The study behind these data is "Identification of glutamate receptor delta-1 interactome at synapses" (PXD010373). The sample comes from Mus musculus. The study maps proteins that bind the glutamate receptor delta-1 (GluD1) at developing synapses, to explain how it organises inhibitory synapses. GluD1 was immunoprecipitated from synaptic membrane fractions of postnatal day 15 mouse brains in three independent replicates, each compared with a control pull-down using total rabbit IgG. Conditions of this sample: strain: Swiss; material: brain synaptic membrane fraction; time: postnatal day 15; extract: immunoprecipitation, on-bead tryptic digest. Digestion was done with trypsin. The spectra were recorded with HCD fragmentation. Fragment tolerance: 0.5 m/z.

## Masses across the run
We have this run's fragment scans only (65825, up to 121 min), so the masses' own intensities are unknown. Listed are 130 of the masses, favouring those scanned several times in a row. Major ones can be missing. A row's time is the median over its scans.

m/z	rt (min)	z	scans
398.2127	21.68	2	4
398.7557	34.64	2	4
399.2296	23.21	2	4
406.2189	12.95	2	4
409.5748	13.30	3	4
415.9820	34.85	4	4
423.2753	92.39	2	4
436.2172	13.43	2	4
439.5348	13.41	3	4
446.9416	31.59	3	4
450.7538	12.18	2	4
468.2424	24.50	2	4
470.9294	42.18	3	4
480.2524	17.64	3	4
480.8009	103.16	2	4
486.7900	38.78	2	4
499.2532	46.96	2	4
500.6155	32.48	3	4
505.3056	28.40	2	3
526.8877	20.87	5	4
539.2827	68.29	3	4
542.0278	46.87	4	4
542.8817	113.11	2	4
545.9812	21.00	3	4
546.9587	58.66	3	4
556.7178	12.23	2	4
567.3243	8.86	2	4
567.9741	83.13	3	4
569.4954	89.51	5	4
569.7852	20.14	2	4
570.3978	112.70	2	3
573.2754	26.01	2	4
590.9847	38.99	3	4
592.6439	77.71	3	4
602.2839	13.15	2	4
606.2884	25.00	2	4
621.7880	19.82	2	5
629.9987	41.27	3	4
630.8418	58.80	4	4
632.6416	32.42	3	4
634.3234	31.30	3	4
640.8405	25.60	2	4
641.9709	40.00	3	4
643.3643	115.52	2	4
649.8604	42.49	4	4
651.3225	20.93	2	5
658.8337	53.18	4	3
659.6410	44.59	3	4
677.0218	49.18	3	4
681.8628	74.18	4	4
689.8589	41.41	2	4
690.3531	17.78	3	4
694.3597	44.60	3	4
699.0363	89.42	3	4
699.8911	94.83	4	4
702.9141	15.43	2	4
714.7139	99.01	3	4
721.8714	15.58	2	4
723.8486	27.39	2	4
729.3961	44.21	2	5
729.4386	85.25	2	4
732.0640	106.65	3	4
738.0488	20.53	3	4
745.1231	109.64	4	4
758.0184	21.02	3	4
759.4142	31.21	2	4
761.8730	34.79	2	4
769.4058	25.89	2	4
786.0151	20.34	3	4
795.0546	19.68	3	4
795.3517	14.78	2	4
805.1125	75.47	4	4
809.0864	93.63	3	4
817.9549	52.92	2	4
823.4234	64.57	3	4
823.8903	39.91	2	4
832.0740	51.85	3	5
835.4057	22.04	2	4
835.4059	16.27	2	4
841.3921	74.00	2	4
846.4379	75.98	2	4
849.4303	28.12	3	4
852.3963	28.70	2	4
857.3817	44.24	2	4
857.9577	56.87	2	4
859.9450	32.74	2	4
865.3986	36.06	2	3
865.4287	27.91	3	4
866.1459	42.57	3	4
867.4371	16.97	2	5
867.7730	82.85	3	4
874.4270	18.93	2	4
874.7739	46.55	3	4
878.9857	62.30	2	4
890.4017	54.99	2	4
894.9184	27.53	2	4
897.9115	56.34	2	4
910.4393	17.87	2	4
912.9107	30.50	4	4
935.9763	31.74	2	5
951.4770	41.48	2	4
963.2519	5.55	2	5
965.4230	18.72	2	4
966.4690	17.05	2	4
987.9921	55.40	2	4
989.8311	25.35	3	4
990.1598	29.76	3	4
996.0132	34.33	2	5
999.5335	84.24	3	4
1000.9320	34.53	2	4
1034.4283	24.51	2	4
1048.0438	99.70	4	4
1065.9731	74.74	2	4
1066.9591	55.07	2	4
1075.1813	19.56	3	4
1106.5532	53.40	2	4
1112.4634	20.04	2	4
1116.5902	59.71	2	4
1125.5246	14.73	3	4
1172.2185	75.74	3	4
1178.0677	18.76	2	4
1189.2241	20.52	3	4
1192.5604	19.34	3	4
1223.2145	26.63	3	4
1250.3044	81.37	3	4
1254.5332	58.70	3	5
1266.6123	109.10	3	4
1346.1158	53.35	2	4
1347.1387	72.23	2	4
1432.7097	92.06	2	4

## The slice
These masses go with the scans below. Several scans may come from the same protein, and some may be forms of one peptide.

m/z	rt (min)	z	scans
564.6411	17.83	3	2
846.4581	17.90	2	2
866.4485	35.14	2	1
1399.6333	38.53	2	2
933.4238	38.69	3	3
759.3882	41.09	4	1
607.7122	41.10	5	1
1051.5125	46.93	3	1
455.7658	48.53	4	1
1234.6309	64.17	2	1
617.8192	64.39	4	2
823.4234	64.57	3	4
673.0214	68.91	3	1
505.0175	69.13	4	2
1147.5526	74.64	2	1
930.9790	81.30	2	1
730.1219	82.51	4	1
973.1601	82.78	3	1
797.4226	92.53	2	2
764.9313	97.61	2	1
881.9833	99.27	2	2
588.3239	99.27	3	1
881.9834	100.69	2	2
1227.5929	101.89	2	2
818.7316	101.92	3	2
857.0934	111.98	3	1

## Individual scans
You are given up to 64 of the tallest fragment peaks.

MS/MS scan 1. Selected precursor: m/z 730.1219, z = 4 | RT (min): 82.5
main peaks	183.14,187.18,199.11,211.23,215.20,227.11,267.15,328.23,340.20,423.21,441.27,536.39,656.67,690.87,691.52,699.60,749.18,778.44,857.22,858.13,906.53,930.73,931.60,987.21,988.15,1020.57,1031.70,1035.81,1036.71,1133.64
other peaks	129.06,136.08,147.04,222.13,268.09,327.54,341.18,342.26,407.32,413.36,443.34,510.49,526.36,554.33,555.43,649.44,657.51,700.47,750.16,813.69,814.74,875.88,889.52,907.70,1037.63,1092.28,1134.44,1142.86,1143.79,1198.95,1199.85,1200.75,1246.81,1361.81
Possible sequences:
1. MYPELTLPLFSEVSQRFPTTHPNGR - firm, 99%
Fragment annotation: 1035.81: y18^2, 930.73: y16^2, 857.22: y15^2, 267.15: a2, 328.23: y3-18, 690.87: y18^3, 1133.64: y20-18^2, 987.21: y17^2, 749.18: y13^2, 699.60: y12^2, 443.34: y4, 813.69: y14^2, 222.13: y4^2, 136.08: imm Y, 1092.28: y19^2, 1142.86: y20^2, 1198.95: y21^2

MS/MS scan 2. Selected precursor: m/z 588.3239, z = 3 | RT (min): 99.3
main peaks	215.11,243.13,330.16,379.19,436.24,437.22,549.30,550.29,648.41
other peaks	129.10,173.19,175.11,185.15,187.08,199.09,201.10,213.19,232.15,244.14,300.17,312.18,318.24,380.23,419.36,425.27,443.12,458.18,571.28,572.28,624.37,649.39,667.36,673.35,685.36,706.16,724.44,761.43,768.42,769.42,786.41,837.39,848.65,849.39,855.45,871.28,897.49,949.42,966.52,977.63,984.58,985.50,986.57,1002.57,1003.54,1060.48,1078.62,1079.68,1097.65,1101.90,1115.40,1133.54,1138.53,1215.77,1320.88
Possible sequences:
1. LESIEITESLVLGFGR - firm, 99%
Fragment annotation: 436.24: y4, 549.30: y5, 648.41: y6, 215.11: a2, 550.29: y5 isotope, 243.13: b2, 437.22: y4 isotope, 379.19: y3, 330.16: b3, 649.39: y6 isotope, 572.28: b5, 685.36: b6, 761.43: y7, 175.11: y1, 312.18: b3-18, 667.36: b6-18, 232.15: y2, 768.42: b7-18, 443.12: b4, 977.63: y9, 458.18: b8^2, 1078.62: y10, 786.41: b7, 380.23: y3 isotope, 897.49: b8-18, 1097.65: b10-18, 1002.57: b9, 1060.48: y10-18

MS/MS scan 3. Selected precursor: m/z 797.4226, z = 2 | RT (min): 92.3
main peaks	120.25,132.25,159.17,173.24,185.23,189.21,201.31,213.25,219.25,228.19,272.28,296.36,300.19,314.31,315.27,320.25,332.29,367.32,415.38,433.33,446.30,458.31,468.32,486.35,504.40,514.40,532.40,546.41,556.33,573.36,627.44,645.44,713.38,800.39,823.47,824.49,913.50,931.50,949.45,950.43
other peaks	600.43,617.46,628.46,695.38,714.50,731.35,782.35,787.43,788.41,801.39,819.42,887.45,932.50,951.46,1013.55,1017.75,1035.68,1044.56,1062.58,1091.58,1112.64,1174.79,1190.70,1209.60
Possible sequences:
1. VLTAFLPDSSVSGTSL - firm, 99%
Fragment annotation: 219.25: y2, 213.25: b2, 949.45: y10, 185.23: a2, 320.25: y3, 532.40: b5, 514.40: b5-18, 367.32: b4-18, 296.36: b3-18, 627.44: b6-18, 314.31: b3, 931.50: y10-18, 645.44: b6, 132.25: y1, 504.40: a5, 446.30: y5-18, 950.43: y10 isotope, 120.25: imm F, 628.46: b6-18 isotope, 617.46: a6, 932.50: y10-18 isotope, 1062.58: y11, 1209.60: y12, 1013.55: b10-18, 1044.56: y11-18, 1112.64: b11-18

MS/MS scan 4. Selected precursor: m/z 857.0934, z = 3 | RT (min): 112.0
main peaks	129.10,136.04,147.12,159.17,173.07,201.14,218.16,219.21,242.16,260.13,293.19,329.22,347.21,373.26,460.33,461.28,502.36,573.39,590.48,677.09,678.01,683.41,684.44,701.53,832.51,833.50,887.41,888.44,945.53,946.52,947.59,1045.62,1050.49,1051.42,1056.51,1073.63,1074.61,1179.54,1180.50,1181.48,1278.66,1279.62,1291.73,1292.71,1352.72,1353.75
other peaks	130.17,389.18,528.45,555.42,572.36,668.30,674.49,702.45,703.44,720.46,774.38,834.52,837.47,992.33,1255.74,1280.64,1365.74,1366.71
Possible sequences:
1. ASDTNREIYEVSMQLMQILEAK - firm, 99%
Fragment annotation: 1179.54: b10, 832.51: y7, 347.21: y3, 136.04: imm Y, 1180.50: b10 isotope, 460.33: y4, 218.16: y2, 887.41: b8, 833.50: y7 isotope, 945.53: y8, 329.22: y3-18, 590.48: b10^2, 201.14: y2-17, 573.39: y5, 946.52: y8 isotope, 1278.66: b11, 1073.63: y9, 1050.49: b9, 147.12: y1, 701.53: y6, 1279.62: b11 isotope, 129.10: y1-18, 888.44: b8 isotope, 683.41: b12^2 or y6-18, 1291.73: y11, 159.17: b2, 674.49: b12-18^2, 774.38: b7, 1365.74: b12, 1366.71: b12 isotope

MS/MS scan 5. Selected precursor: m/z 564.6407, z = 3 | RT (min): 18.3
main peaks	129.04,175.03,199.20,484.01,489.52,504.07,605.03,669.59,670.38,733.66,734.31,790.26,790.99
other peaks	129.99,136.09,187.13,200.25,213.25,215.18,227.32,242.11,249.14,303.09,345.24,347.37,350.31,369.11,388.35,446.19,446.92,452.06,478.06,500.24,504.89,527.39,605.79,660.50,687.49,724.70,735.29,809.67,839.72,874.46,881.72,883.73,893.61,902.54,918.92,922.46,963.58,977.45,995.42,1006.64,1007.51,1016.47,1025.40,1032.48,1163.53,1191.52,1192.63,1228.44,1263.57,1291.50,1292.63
Possible sequences:
1. ILKESDDRFSNVIR - firm, 99%
Fragment annotation: 733.66: y12^2, 669.59: y11^2, 504.07: y8^2, 790.26: y13^2, 199.20: a2, 605.03: y10^2, 175.03: y1, 489.52: y12^3, 484.01: b4 or y4-17, 660.50: y11-18^2, 227.32: b2, 446.19: y7^2, 874.46: y7-17, 1191.52: b10, 1192.63: b10 isotope

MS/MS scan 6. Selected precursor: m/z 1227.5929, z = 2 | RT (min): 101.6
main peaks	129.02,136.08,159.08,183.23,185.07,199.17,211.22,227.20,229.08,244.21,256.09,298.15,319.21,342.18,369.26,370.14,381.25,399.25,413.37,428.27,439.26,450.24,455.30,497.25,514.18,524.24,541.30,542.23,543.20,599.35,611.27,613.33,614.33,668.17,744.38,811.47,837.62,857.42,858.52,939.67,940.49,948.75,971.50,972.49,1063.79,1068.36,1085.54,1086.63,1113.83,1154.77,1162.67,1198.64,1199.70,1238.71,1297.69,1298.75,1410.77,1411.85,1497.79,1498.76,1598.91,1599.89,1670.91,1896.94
Possible sequences:
1. GNGWGSPEATSLVLNNLMYMTAK - firm, 99%
Fragment annotation: 1198.64: y10, 1199.70: y10 isotope, 159.08: imm W, 613.33: y5, 1297.69: y11, 450.24: y4, 1085.54: y9, 1298.75: y11 isotope, 1498.76: y13 isotope, 542.23: b6-17, 1086.63: y9 isotope, 744.38: y6, 1497.79: y13, 948.75: y17^2, 541.30: b6-18, 319.21: y3, 1599.89: y14 isotope, 857.42: y7, 229.08: b3, 211.22: b3-18, 136.08: imm Y, 1411.85: y12 isotope, 1598.91: y14, 1410.77: y12, 614.33: y5 isotope, 455.30: b5-17, 971.50: y8, 1113.83: y20^2, 1238.71: b13-18

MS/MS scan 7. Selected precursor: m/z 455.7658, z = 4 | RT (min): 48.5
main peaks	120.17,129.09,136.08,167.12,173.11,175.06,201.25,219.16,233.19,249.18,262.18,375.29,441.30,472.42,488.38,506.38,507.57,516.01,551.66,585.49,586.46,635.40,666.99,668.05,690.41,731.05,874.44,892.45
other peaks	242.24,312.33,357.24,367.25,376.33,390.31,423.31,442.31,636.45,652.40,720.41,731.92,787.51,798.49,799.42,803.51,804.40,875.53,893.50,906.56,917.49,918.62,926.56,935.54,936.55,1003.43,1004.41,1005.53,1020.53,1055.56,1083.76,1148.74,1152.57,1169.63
Possible sequences:
1. ALKQPLSAHALSDLLSR - firm, 99%
Fragment annotation: 585.49: y11^2, 666.99: b13^2, 375.29: y3, 262.18: y2, 175.06: y1, 441.30: b4, 167.12: b2-18, 488.38: y4, 506.38: y9^2, 874.44: y8, 690.41: y6, 376.33: y3 isotope, 423.31: b4-18, 803.51: y7, 357.24: y3-18, 720.41: b7-18, 804.40: y7 isotope, 918.62: a9, 1169.63: y11

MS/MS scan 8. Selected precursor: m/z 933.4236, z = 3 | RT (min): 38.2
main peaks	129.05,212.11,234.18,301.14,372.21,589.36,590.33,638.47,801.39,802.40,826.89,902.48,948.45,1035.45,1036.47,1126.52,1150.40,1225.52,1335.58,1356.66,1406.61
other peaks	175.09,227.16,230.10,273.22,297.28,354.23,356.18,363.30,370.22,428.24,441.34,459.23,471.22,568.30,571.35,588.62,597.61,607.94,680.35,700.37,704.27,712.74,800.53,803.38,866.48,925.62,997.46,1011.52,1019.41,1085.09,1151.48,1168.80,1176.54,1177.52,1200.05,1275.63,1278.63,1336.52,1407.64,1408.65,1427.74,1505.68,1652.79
Possible sequences:
1. ASAAASGTTSSSNTVVAGQDSFPDPEESK - firm, 99%
Fragment annotation: 589.36: y5, 801.39: y7, 802.40: y7 isotope, 590.33: y5 isotope, 1335.58: y12, 1035.45: y9, 129.05: y1-18, 212.11: b3-18, 301.14: b4, 372.21: b5, 948.45: y8, 1150.40: y10, 234.18: y2, 1406.61: y13, 1036.47: y9 isotope, 638.47: b15-18^2, 1336.52: y12 isotope, 1407.64: y13 isotope, 1151.48: y10 isotope, 1176.54: b14-18, 997.46: y19^2, 363.30: y3, 354.23: b5-18, 571.35: y5-18, 459.23: b6, 1177.52: b14-18 isotope, 230.10: b3, 1278.63: y11, 704.27: y6, 1505.68: y14, 700.37: b9-18, 1275.63: b15-18

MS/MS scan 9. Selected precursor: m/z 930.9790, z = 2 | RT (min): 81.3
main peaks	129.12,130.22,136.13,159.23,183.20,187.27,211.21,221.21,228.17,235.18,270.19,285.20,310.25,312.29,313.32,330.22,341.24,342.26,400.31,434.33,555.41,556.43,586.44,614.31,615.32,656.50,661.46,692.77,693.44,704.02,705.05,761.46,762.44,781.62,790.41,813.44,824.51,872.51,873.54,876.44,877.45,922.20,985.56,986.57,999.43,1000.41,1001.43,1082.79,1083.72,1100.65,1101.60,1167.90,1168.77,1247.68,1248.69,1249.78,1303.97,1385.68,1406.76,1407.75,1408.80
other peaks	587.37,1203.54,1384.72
Possible sequences:
1. TLDFHFDISETPIIGR - firm, 99%
Fragment annotation: 1247.68: y11, 1100.65: y10, 872.51: y8, 985.56: y9, 330.22: b3, 187.27: a2, 614.31: b5, 986.57: y9 isotope, 922.20: p-18^2, 555.41: y5, 312.29: b3-18, 1385.68: b12-18, 656.50: y6, 876.44: b7, 761.46: b6, 1384.72: y12

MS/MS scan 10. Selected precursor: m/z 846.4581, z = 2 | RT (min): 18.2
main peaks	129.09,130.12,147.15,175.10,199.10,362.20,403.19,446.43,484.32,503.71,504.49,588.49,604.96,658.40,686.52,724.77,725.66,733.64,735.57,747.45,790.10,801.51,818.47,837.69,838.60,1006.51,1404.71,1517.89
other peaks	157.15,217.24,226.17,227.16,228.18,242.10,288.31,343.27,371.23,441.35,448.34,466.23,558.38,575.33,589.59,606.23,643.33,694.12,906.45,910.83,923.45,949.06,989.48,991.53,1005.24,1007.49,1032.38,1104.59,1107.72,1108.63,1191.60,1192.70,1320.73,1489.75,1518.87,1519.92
Same neutral mass as scan 5, at another charge and at about the same time. The peaks in common include that scan's b2, b10, y1, y7^2, y8^2, y10^2, y12^2 and y13^2.
Possible sequences:
1. ILKESDDRFSNVIR - firm, 99%
Fragment annotation: 837.69: p-18^2, 175.10: y1, 503.71: y8^2, 790.10: y13^2, 446.43: y7^2, 604.96: y10^2, 1517.89: b13, 801.51: b7, 199.10: a2, 1006.51: y8, 733.64: y12^2, 686.52: b6, 735.57: y6, 1404.71: b12, 588.49: y5, 484.32: b4, 658.40: a6, 1320.73: y11-17, 227.16: b2, 1191.60: b10, 157.15: y1-18, 288.31: y2, 1192.70: b10 isotope, 1007.49: y8 isotope, 1104.59: b9, 466.23: b4-18, 1518.87: b13 isotope

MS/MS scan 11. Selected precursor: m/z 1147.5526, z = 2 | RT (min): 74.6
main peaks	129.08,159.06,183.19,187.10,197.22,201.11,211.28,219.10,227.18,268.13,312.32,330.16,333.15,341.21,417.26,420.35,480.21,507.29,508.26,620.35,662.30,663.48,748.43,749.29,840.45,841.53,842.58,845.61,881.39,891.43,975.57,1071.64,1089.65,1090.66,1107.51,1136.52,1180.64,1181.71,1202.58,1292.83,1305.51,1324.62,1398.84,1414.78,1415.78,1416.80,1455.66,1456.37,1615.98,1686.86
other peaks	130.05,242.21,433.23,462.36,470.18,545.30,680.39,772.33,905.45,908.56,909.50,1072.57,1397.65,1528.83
Possible sequences:
1. M[Oxidation]ANFEASLPDINNLQISEGSK - firm, 99%
Fragment annotation: 1415.78: b13-18, 1414.78: y13, 219.10: b2, 507.29: y5, 129.08: y1-18, 1089.65: y10, 480.21: b4, 333.15: b3, 201.11: b2-18, 748.43: y7, 620.35: y6, 1416.80: b13-18 isotope, 1202.58: y11, 420.35: y4, 662.30: b6-18, 508.26: y5 isotope, 1090.66: y10 isotope, 975.57: y9, 462.36: b4-18, 1528.83: b14-18, 545.30: y10^2, 680.39: b6

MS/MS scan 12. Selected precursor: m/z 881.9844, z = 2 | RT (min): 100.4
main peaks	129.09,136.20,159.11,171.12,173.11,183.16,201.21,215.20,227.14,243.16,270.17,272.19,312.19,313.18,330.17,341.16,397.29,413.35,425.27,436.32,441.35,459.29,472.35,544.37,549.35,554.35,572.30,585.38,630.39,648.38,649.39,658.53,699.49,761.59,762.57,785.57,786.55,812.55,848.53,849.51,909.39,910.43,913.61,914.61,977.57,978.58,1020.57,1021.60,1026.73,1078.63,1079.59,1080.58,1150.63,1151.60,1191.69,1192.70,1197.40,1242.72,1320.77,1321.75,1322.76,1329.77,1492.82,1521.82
Same neutral mass as scan 2, in a different charge state. Shared peaks include that scan's b3, b5, y4, y5, y6, y7, y9 and y10.
Possible sequences:
1. LESIEITESLVLGFGR - firm, 99%
Fragment annotation: 1078.63: y10, 243.16: b2, 330.17: b3, 312.19: b3-18, 215.20: a2, 1320.77: y12, 1191.69: y11, 436.32: y4, 848.53: y8, 977.57: y9, 549.35: y5, 648.38: y6, 761.59: y7, 572.30: b5, 425.27: b4-18, 554.35: b5-18, 649.39: y6 isotope, 630.39: y6-18, 544.37: a5

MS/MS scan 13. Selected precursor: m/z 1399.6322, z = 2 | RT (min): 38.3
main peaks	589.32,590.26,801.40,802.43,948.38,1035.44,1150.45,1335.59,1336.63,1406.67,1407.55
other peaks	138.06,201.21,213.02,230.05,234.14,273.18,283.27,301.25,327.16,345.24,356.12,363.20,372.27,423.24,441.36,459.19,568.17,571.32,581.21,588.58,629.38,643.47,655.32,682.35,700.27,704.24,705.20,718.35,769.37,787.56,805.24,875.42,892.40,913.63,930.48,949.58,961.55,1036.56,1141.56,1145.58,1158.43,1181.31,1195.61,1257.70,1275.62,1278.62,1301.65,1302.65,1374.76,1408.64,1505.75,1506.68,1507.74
The same neutral mass as scan 8, in a different charge state and at about the same time. The peaks in common include scan 8's y7, y8, y9, y10, y11, y12, y13 and y14.
Possible sequences:
1. ASAAASGTTSSSNTVVAGQDSFPDPEESK - firm, 99%
Fragment annotation: 589.32: y5, 801.40: y7, 1406.67: y13, 1335.59: y12, 802.43: y7 isotope, 590.26: y5 isotope, 1336.63: y12 isotope, 1407.55: y13 isotope, 948.38: y8, 1150.45: y10, 1035.44: y9, 1505.75: y14, 571.32: y5-18, 301.25: b4, 1506.68: y14 isotope, 704.24: y6, 234.14: y2, 700.27: b9-18, 930.48: y8-18, 1275.62: b15-18, 718.35: b9, 363.20: y3, 372.27: b5, 283.27: b4-18, 1036.56: y9 isotope, 892.40: b11, 345.24: y3-18, 1374.76: b16-18, 441.36: b6-18, 230.05: b3, 459.19: b6, 273.18: a4, 961.55: b12-18, 875.42: b11-17, 1278.62: y11

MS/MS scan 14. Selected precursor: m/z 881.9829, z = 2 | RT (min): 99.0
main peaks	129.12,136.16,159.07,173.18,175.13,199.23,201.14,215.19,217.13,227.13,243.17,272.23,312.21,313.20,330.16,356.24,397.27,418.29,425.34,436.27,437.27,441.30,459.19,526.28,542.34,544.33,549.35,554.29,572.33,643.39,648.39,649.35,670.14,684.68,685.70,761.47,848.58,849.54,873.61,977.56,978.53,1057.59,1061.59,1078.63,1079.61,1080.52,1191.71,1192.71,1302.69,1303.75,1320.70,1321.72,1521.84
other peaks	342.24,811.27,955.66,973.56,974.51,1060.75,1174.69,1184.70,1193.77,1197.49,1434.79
The same neutral mass as scan 2, at another charge and at about the same time. Recurring here: that scan's b5, y1, y4, y5, y6, y7, y9 and y10.
Possible sequences:
1. LESIEITESLVLGFGR - firm, 99%
Fragment annotation: 1078.63: y10, 243.17: b2, 330.16: b3, 1191.71: y11, 312.21: b3-18, 1320.70: y12, 436.27: y4, 215.19: a2, 848.58: y8, 977.56: y9, 418.29: y4-18, 572.33: b5, 549.35: y5, 175.13: y1, 425.34: b4-18, 554.29: b5-18, 648.39: y6, 761.47: y7, 544.33: a5, 1303.75: y12-17, 1302.69: y12-18, 1061.59: y10-17, 974.51: a9, 1174.69: y11-17

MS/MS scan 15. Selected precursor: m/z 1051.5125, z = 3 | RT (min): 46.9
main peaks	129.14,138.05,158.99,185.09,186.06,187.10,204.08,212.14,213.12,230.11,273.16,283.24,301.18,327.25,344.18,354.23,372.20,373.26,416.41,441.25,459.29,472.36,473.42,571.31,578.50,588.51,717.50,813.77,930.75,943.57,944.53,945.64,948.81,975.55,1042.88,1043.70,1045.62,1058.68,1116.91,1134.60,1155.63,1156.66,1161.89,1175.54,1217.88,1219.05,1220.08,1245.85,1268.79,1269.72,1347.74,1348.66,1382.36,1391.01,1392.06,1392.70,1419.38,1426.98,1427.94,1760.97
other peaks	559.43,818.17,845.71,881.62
Relative to scan 13, this peptide measures about 354.27 Da heavier. The peaks in common include that scan's b3, b4, b5 and b6. Shifted by that mass: that scan's y2 to 588.51 (y5 here), y3 to 717.50 (y6 here), y5 to 943.57 (y8 here), y6 to 1058.68 (y9 here), y7 to 1155.63 (y10 here).
Possible sequences:
1. ASAAASGTTSSSNTVVAGQDSFPDPEESKILK - firm, 99%
Fragment annotation: 212.14: b3-18, 943.57: y8, 1155.63: y10, 301.18: b4, 944.53: y8 isotope, 230.11: b3, 1156.66: y10 isotope, 372.20: b5, 187.10: y3^2 or b5^2, 158.99: b2, 129.14: y1-18, 1347.74: y26^2, 1391.01: b29^2 or y27^2, 1268.79: y24^2, 283.24: b4-18, 1382.36: y27-18^2 or b29-17^2, 578.50: y10^2, 273.16: a4, 472.36: y8^2, 344.18: a5, 1392.70: b16, 441.25: b6-18, 588.51: y5, 571.31: y5-17, 1426.98: y28^2, 1058.68: y9, 1045.62: p-18^3, 354.23: b5-18, 373.26: y3, 930.75: y17^2, 717.50: y6, 975.55: y29^3, 1760.97: y16, 459.29: b6, 845.71: y15^2

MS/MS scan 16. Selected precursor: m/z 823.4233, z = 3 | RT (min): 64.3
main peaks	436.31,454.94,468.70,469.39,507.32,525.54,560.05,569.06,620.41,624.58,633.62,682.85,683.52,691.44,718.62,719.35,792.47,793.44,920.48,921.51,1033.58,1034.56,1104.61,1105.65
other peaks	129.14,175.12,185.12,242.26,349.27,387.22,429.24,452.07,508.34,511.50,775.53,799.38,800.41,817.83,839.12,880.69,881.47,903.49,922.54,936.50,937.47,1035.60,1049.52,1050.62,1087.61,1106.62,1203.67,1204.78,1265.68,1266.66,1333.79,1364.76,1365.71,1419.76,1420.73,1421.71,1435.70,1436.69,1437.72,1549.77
Possible sequences:
1. SGFHLEQHLSEVALQTALASSSR - firm, 99%
Fragment annotation: 633.62: b11^2, 718.62: b13^2, 792.47: y8, 920.48: y9, 624.58: b11-18^2, 921.51: y9 isotope, 620.41: y6, 691.44: y7, 793.44: y8 isotope, 682.85: b12^2, 507.32: y5, 1104.61: y11, 1033.58: y10, 569.06: b10^2, 525.54: b9^2, 468.70: b8^2, 560.05: b15^3 or b10-18^2, 436.31: y4, 903.49: y9-17, 839.12: b15^2, 936.50: b8, 429.24: b4, 799.38: b7, 508.34: y5 isotope, 1419.76: y14, 937.47: b8 isotope, 880.69: b16-18^2, 1049.52: b9, 1203.67: y12, 1087.61: y11-17, 800.41: b7 isotope, 1204.78: y12 isotope, 1435.70: b13, 1265.68: b11, 349.27: y3, 1266.66: b11 isotope, 1364.76: b12

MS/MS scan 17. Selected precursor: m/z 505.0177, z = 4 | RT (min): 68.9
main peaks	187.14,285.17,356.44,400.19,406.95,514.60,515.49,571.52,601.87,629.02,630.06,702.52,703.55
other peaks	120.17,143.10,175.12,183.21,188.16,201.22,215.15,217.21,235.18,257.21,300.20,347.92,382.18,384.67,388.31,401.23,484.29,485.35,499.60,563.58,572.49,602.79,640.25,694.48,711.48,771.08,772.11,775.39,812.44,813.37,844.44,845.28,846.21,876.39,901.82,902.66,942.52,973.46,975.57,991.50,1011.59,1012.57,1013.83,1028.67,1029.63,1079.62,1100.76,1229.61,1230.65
Relative to scan 9, the neutral mass is about 156.10 Da heavier. Shared peaks include that scan's b7. Moved by the same mass: scan 9's y5 to 711.48 (y6 here), y8 to 1028.67 (y9 here).
Possible sequences:
1. TLDFHFDISETPIIGRR - firm, 99%
Fragment annotation: 187.14: a2, 702.52: y12^2 or b12^2, 514.60: y13^3 or y9^2, 629.02: y11^2, 571.52: y10^2, 601.87: y15^3, 356.44: y6^2, 406.95: y7^2, 175.12: y1, 771.08: y13^2, 563.58: y14^3, 694.48: y6-17, 215.15: b2, 711.48: y6, 120.17: imm F, 388.31: y3, 484.29: y4-17, 1011.59: y9-17, 876.39: b7, 1028.67: y9, 1012.57: y9-17 isotope, 1029.63: y9 isotope

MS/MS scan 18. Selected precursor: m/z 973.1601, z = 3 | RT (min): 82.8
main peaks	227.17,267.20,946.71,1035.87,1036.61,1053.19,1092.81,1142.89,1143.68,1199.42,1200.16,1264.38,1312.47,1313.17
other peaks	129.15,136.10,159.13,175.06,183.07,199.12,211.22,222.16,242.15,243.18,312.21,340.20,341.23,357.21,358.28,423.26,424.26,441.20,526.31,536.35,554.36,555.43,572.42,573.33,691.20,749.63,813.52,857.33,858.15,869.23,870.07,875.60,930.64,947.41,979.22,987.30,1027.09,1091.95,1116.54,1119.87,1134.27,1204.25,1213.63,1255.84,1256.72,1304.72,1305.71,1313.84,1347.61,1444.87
The same neutral mass as scan 1, in a different charge state and at about the same time. Shared peaks include scan 1's y4^2, y14^2, y16^2, y17^2, y18^2, y19^2, y20^2 and y21^2.
Possible sequences:
1. MYPELTLPLFSEVSQRFPTTHPNGR - firm, 99%
Fragment annotation: 1035.87: y18^2, 1142.89: y20^2, 1199.42: y21^2, 1312.47: y23^2, 946.71: b16^2, 267.20: a2, 1091.95: y19^2, 875.60: y23^3, 930.64: y16^2, 136.10: imm Y, 987.30: y17^2, 222.16: y4^2, 175.06: y1, 813.52: y14^2

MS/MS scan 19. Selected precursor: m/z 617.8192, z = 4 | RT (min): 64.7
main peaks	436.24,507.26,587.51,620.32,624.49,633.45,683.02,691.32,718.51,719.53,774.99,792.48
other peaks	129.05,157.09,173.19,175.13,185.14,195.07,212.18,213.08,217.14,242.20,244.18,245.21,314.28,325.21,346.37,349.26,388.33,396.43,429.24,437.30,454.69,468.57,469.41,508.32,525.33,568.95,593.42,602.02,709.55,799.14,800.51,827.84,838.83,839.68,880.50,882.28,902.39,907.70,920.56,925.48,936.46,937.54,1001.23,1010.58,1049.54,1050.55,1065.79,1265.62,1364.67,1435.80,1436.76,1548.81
Same neutral mass as scan 16, at another charge and at about the same time. Recurring here: that scan's b15^2, y3, y4, y5, y6, y7, y8 and y9.
Possible sequences:
1. SGFHLEQHLSEVALQTALASSSR - firm, 99%
Fragment annotation: 718.51: b13^2, 507.26: y5, 683.02: b12^2, 633.45: b11^2, 620.32: y6, 436.24: y4, 792.48: y8, 691.32: y7, 774.99: b14^2, 624.49: b11-18^2, 587.51: b16-18^3, 525.33: b9^2, 568.95: b10^2, 508.32: y5 isotope, 880.50: b16-18^2, 468.57: b8^2, 175.13: y1, 157.09: y1-18, 1049.54: b9, 709.55: b13-18^2, 437.30: y4 isotope, 244.18: y2-18, 838.83: b15^2, 349.26: y3, 429.24: b4, 1435.80: b13, 936.46: b8, 1548.81: b14, 902.39: y9-18, 1265.62: b11, 920.56: y9, 346.37: y7^2, 1364.67: b12, 1050.55: b9 isotope, 1436.76: b13 isotope

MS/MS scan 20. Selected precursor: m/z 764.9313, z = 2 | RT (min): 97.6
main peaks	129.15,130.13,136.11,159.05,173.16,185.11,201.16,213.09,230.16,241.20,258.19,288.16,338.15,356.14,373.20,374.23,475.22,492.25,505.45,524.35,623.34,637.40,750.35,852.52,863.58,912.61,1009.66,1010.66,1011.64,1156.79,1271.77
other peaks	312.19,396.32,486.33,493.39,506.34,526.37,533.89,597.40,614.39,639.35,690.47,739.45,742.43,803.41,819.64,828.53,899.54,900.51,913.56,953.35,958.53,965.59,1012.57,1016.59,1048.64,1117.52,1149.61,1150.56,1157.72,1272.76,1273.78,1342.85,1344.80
Possible sequences:
1. WADFPGLQQLLLK - firm, 99%
Fragment annotation: 1009.66: y9, 373.20: b3, 1010.66: y9 isotope, 130.13: y1-17, 258.19: b2, 505.45: y9^2, 129.15: y1-18, 230.16: a2, 1271.77: y11, 912.61: y8, 374.23: b3 isotope, 1156.79: y10, 492.25: a4, 742.43: y6, 913.56: y8 isotope, 614.39: y5, 1272.76: y11 isotope, 486.33: y4, 1342.85: y12, 597.40: y5-17, 1157.72: y10 isotope

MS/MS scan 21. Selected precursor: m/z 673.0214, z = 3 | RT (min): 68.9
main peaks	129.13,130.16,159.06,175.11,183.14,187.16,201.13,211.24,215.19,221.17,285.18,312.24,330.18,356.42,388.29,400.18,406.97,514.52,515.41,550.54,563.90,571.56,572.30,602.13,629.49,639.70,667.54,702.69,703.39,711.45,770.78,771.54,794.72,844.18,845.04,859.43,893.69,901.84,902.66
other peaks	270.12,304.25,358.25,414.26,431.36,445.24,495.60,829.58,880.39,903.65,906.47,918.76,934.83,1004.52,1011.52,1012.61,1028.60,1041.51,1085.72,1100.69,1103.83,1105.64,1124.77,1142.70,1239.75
Same neutral mass as scan 17, at another charge and at about the same time. Recurring here: that scan's y3, y6, y6^2, y7^2, y9, y10^2, y13^2 and y15^3.
Possible sequences:
1. TLDFHFDISETPIIGRR - firm, 99%
Fragment annotation: 702.69: y12^2 or b12^2, 187.16: a2, 514.52: y13^3 or y9^2, 602.13: y15^3, 571.56: y10^2, 330.18: b3, 406.97: y7^2, 175.11: y1, 215.19: b2, 356.42: y6^2, 901.84: y15^2, 770.78: y13^2, 639.70: y16^3, 844.18: b15^2, 388.29: y3, 312.24: b3-18, 711.45: y6, 495.60: b8^2, 1028.60: y9, 1124.77: y10-17, 1239.75: y11-17

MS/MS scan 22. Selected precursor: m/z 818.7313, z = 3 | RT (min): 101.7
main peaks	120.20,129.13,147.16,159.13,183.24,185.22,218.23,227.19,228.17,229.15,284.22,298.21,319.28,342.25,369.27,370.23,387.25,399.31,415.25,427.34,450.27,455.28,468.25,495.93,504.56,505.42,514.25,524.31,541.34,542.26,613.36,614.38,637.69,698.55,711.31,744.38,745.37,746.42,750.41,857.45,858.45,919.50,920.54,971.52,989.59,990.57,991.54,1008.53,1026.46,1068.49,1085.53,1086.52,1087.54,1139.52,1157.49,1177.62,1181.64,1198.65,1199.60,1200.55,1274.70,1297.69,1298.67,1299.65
Same neutral mass as scan 6, at another charge and at about the same time. The peaks in common include scan 6's y4, y5, y6, y7, y8, y9, y10 and y11.
Possible sequences:
1. GNGWGSPEATSLVLNNLMYMTAK - firm, 99%
Fragment annotation: 1198.65: y10, 744.38: y6, 1085.53: y9, 613.36: y5, 1086.52: y9 isotope, 450.27: y4, 319.28: y3, 159.13: imm W, 857.45: y7, 229.15: b3, 1199.60: y10 isotope, 971.52: y8, 218.23: y2, 614.38: y5 isotope, 1297.69: y11, 745.37: y6 isotope, 542.26: b6-17, 147.16: y1, 129.13: y1-18, 858.45: y7 isotope, 1139.52: b12-18, 1068.49: y9-17 or b20^2, 455.28: b5-17, 1157.49: b12, 1298.67: y11 isotope, 415.25: b4, 1181.64: y10-17, 387.25: a4, 541.34: b6-18

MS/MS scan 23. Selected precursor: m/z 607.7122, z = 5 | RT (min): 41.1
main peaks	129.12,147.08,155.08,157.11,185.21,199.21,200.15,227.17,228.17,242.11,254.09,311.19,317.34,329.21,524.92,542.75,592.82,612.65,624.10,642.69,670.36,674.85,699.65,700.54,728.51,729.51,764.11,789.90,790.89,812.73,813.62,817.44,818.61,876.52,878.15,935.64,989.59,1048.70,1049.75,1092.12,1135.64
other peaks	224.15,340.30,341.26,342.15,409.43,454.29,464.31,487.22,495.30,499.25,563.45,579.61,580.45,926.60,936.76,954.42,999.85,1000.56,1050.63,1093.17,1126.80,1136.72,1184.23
Possible sequences:
1. LLLPGSSPSSPEDEVKDREGEVTASHGLK - firm, 99%
Fragment annotation: 699.65: y19^3, 227.17: b2, 199.21: a2, 789.90: y22^3, 1048.70: y19^2, 728.51: y20^3, 764.11: y14^2, 813.62: y15^2, 935.64: y17^2, 1135.64: y21^2, 878.15: y16^2, 1092.12: y20^2, 129.12: y1-18, 876.52: b17^2, 242.11: y2-18, 147.08: y1, 624.10: y17^3, 317.34: y3, 542.75: y15^3, 999.85: y18^2, 340.30: b3, 563.45: b6-18, 1184.23: y22^2, 454.29: y4, 926.60: y17-18^2, 954.42: b18^2, 1126.80: y21-18^2

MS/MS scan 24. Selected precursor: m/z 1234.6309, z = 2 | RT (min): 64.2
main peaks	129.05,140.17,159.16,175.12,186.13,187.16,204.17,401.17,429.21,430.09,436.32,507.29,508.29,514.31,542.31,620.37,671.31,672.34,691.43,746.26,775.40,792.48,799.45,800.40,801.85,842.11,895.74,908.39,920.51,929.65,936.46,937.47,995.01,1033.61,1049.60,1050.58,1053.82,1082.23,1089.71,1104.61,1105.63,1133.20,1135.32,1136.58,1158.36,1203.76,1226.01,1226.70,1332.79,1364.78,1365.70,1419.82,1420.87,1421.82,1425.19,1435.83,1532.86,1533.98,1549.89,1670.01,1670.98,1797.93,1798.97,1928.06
Same neutral mass as scan 19, at another charge and at about the same time. Recurring here: that scan's b13, y1, y4, y5, y6, y7, y8 and y9.
Possible sequences:
1. SGFHLEQHLSEVALQTALASSSR - firm, 99%
Fragment annotation: 1226.01: p-18^2, 1419.82: y14, 1203.76: y12, 671.31: b6, 1049.60: b9, 799.45: b7, 1420.87: y14 isotope, 936.46: b8, 542.31: b5, 920.51: y9, 1033.61: y10, 429.21: b4, 1104.61: y11, 1670.98: y16 isotope, 1050.58: b9 isotope, 1533.98: y15 isotope, 1532.86: y15, 1670.01: y16, 401.17: a4, 792.48: y8, 800.40: b7 isotope, 1364.78: b12, 514.31: a5, 908.39: a8, 691.43: y7, 937.47: b8 isotope, 1332.79: y13, 436.32: y4, 507.29: y5, 1136.58: b10, 672.34: b6 isotope, 1365.70: b12 isotope, 1797.93: y17, 620.37: y6, 175.12: y1, 1798.97: y17 isotope, 1435.83: b13, 775.40: y8-17

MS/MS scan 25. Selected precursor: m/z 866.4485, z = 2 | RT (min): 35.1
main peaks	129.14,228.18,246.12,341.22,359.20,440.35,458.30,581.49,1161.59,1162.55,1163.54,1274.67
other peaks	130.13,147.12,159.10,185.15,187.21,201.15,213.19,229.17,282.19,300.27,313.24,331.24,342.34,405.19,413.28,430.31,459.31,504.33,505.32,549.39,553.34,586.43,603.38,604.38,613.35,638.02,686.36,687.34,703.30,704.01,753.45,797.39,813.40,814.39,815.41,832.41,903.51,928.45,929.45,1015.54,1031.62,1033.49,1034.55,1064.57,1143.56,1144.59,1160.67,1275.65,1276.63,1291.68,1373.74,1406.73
Possible sequences:
1. SASLVLPSYQHSDLSK - firm, 99%
Fragment annotation: 1161.59: y10, 1162.55: y10 isotope, 341.22: b4-18, 359.20: b4, 1274.67: y11, 246.12: b3, 440.35: b5-18, 458.30: b5, 581.49: y10^2, 228.18: b3-18, 129.14: y1-18, 1275.65: y11 isotope, 686.36: y6, 1373.74: y12, 430.31: a5, 1143.56: y10-18, 147.12: y1, 638.02: y11^2, 1064.57: y9, 331.24: a4, 459.31: b5 isotope, 159.10: b2, 549.39: y5, 553.34: b6-18, 797.39: y7-17, 814.39: y7

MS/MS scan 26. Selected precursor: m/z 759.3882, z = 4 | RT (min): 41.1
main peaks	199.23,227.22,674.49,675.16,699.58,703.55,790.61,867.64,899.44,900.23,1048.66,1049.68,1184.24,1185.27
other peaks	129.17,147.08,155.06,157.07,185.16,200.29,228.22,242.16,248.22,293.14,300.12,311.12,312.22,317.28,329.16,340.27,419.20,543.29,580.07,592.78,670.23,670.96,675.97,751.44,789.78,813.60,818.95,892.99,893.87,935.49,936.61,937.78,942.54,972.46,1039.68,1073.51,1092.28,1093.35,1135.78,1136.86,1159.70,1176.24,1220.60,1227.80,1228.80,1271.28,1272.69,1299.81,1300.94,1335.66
The same neutral mass as scan 23, in a different charge state and at about the same time. Shared peaks include scan 23's y15^2, y17^2, y19^2, y19^3, y20^2, y21^2, y22^2 and y22^3.
Possible sequences:
1. LLLPGSSPSSPEDEVKDREGEVTASHGLK - firm, 99%
Fragment annotation: 899.44: y26^3, 227.22: b2, 199.23: a2, 1184.24: y22^2, 867.64: b17-18^2, 1048.66: y19^2, 699.58: y19^3, 789.78: y22^3, 813.60: y15^2, 818.95: b16^2 or y23^3, 300.12: y3-17, 129.17: y1-18, 340.27: b3, 242.16: y2-18, 1092.28: y20^2, 147.08: y1, 317.28: y3, 1135.78: y21^2, 1299.81: y25^2, 935.49: y17^2, 1227.80: y23^2, 419.20: b4-18, 1271.28: y24^2

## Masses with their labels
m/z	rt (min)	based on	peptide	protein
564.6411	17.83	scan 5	ILKESDDRFSNVIR	Fry
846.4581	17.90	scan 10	ILKESDDRFSNVIR	Fry
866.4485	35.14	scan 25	SASLVLPSYQHSDLSK	Fry
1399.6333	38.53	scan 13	ASAAASGTTSSSNTVVAGQDSFPDPEESK	Fry
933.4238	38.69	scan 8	ASAAASGTTSSSNTVVAGQDSFPDPEESK	Fry
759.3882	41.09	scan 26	LLLPGSSPSSPEDEVKDREGEVTASHGLK	Fry
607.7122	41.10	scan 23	LLLPGSSPSSPEDEVKDREGEVTASHGLK	Fry
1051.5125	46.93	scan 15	ASAAASGTTSSSNTVVAGQDSFPDPEESKILK	Fry
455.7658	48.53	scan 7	ALKQPLSAHALSDLLSR	Fry
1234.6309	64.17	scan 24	SGFHLEQHLSEVALQTALASSSR	Fry
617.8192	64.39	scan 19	SGFHLEQHLSEVALQTALASSSR	Fry
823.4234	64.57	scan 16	SGFHLEQHLSEVALQTALASSSR	Fry
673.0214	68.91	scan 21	TLDFHFDISETPIIGRR	Fry
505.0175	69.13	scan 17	TLDFHFDISETPIIGRR	Fry
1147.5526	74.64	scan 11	M[Oxidation]ANFEASLPDINNLQISEGSK	Fry
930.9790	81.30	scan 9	TLDFHFDISETPIIGR	Fry
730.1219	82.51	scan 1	MYPELTLPLFSEVSQRFPTTHPNGR	Fry
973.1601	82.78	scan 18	MYPELTLPLFSEVSQRFPTTHPNGR	Fry
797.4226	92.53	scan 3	VLTAFLPDSSVSGTSL	Fry
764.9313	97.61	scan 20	WADFPGLQQLLLK	Fry
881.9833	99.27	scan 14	LESIEITESLVLGFGR	Fry
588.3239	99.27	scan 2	LESIEITESLVLGFGR	Fry
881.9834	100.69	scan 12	LESIEITESLVLGFGR	Fry
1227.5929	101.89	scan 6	GNGWGSPEATSLVLNNLMYMTAK	Fry
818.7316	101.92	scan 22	GNGWGSPEATSLVLNNLMYMTAK	Fry
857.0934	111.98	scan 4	ASDTNREIYEVSMQLMQILEAK	Fry

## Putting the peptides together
- Scans 1, 2, 3, 4, 5, 6, 7, 8, 9, 10, 11, 12, 13, 14, 15, 16, 17, 18, 19, 20, 21, 22, 23, 24, 25 and 26: 16 peptides of Protein furry homolog (Fry, E9Q8I9). These scans cover residues 977-992, 1266-1287, 1329-1353, 1374-1425, 1525-1567, 1842-1864, 1876-1892, 2102-2114, 2302-2317, 2335-2351, 2580-2600 and 3005-3020 of its 3020 residues.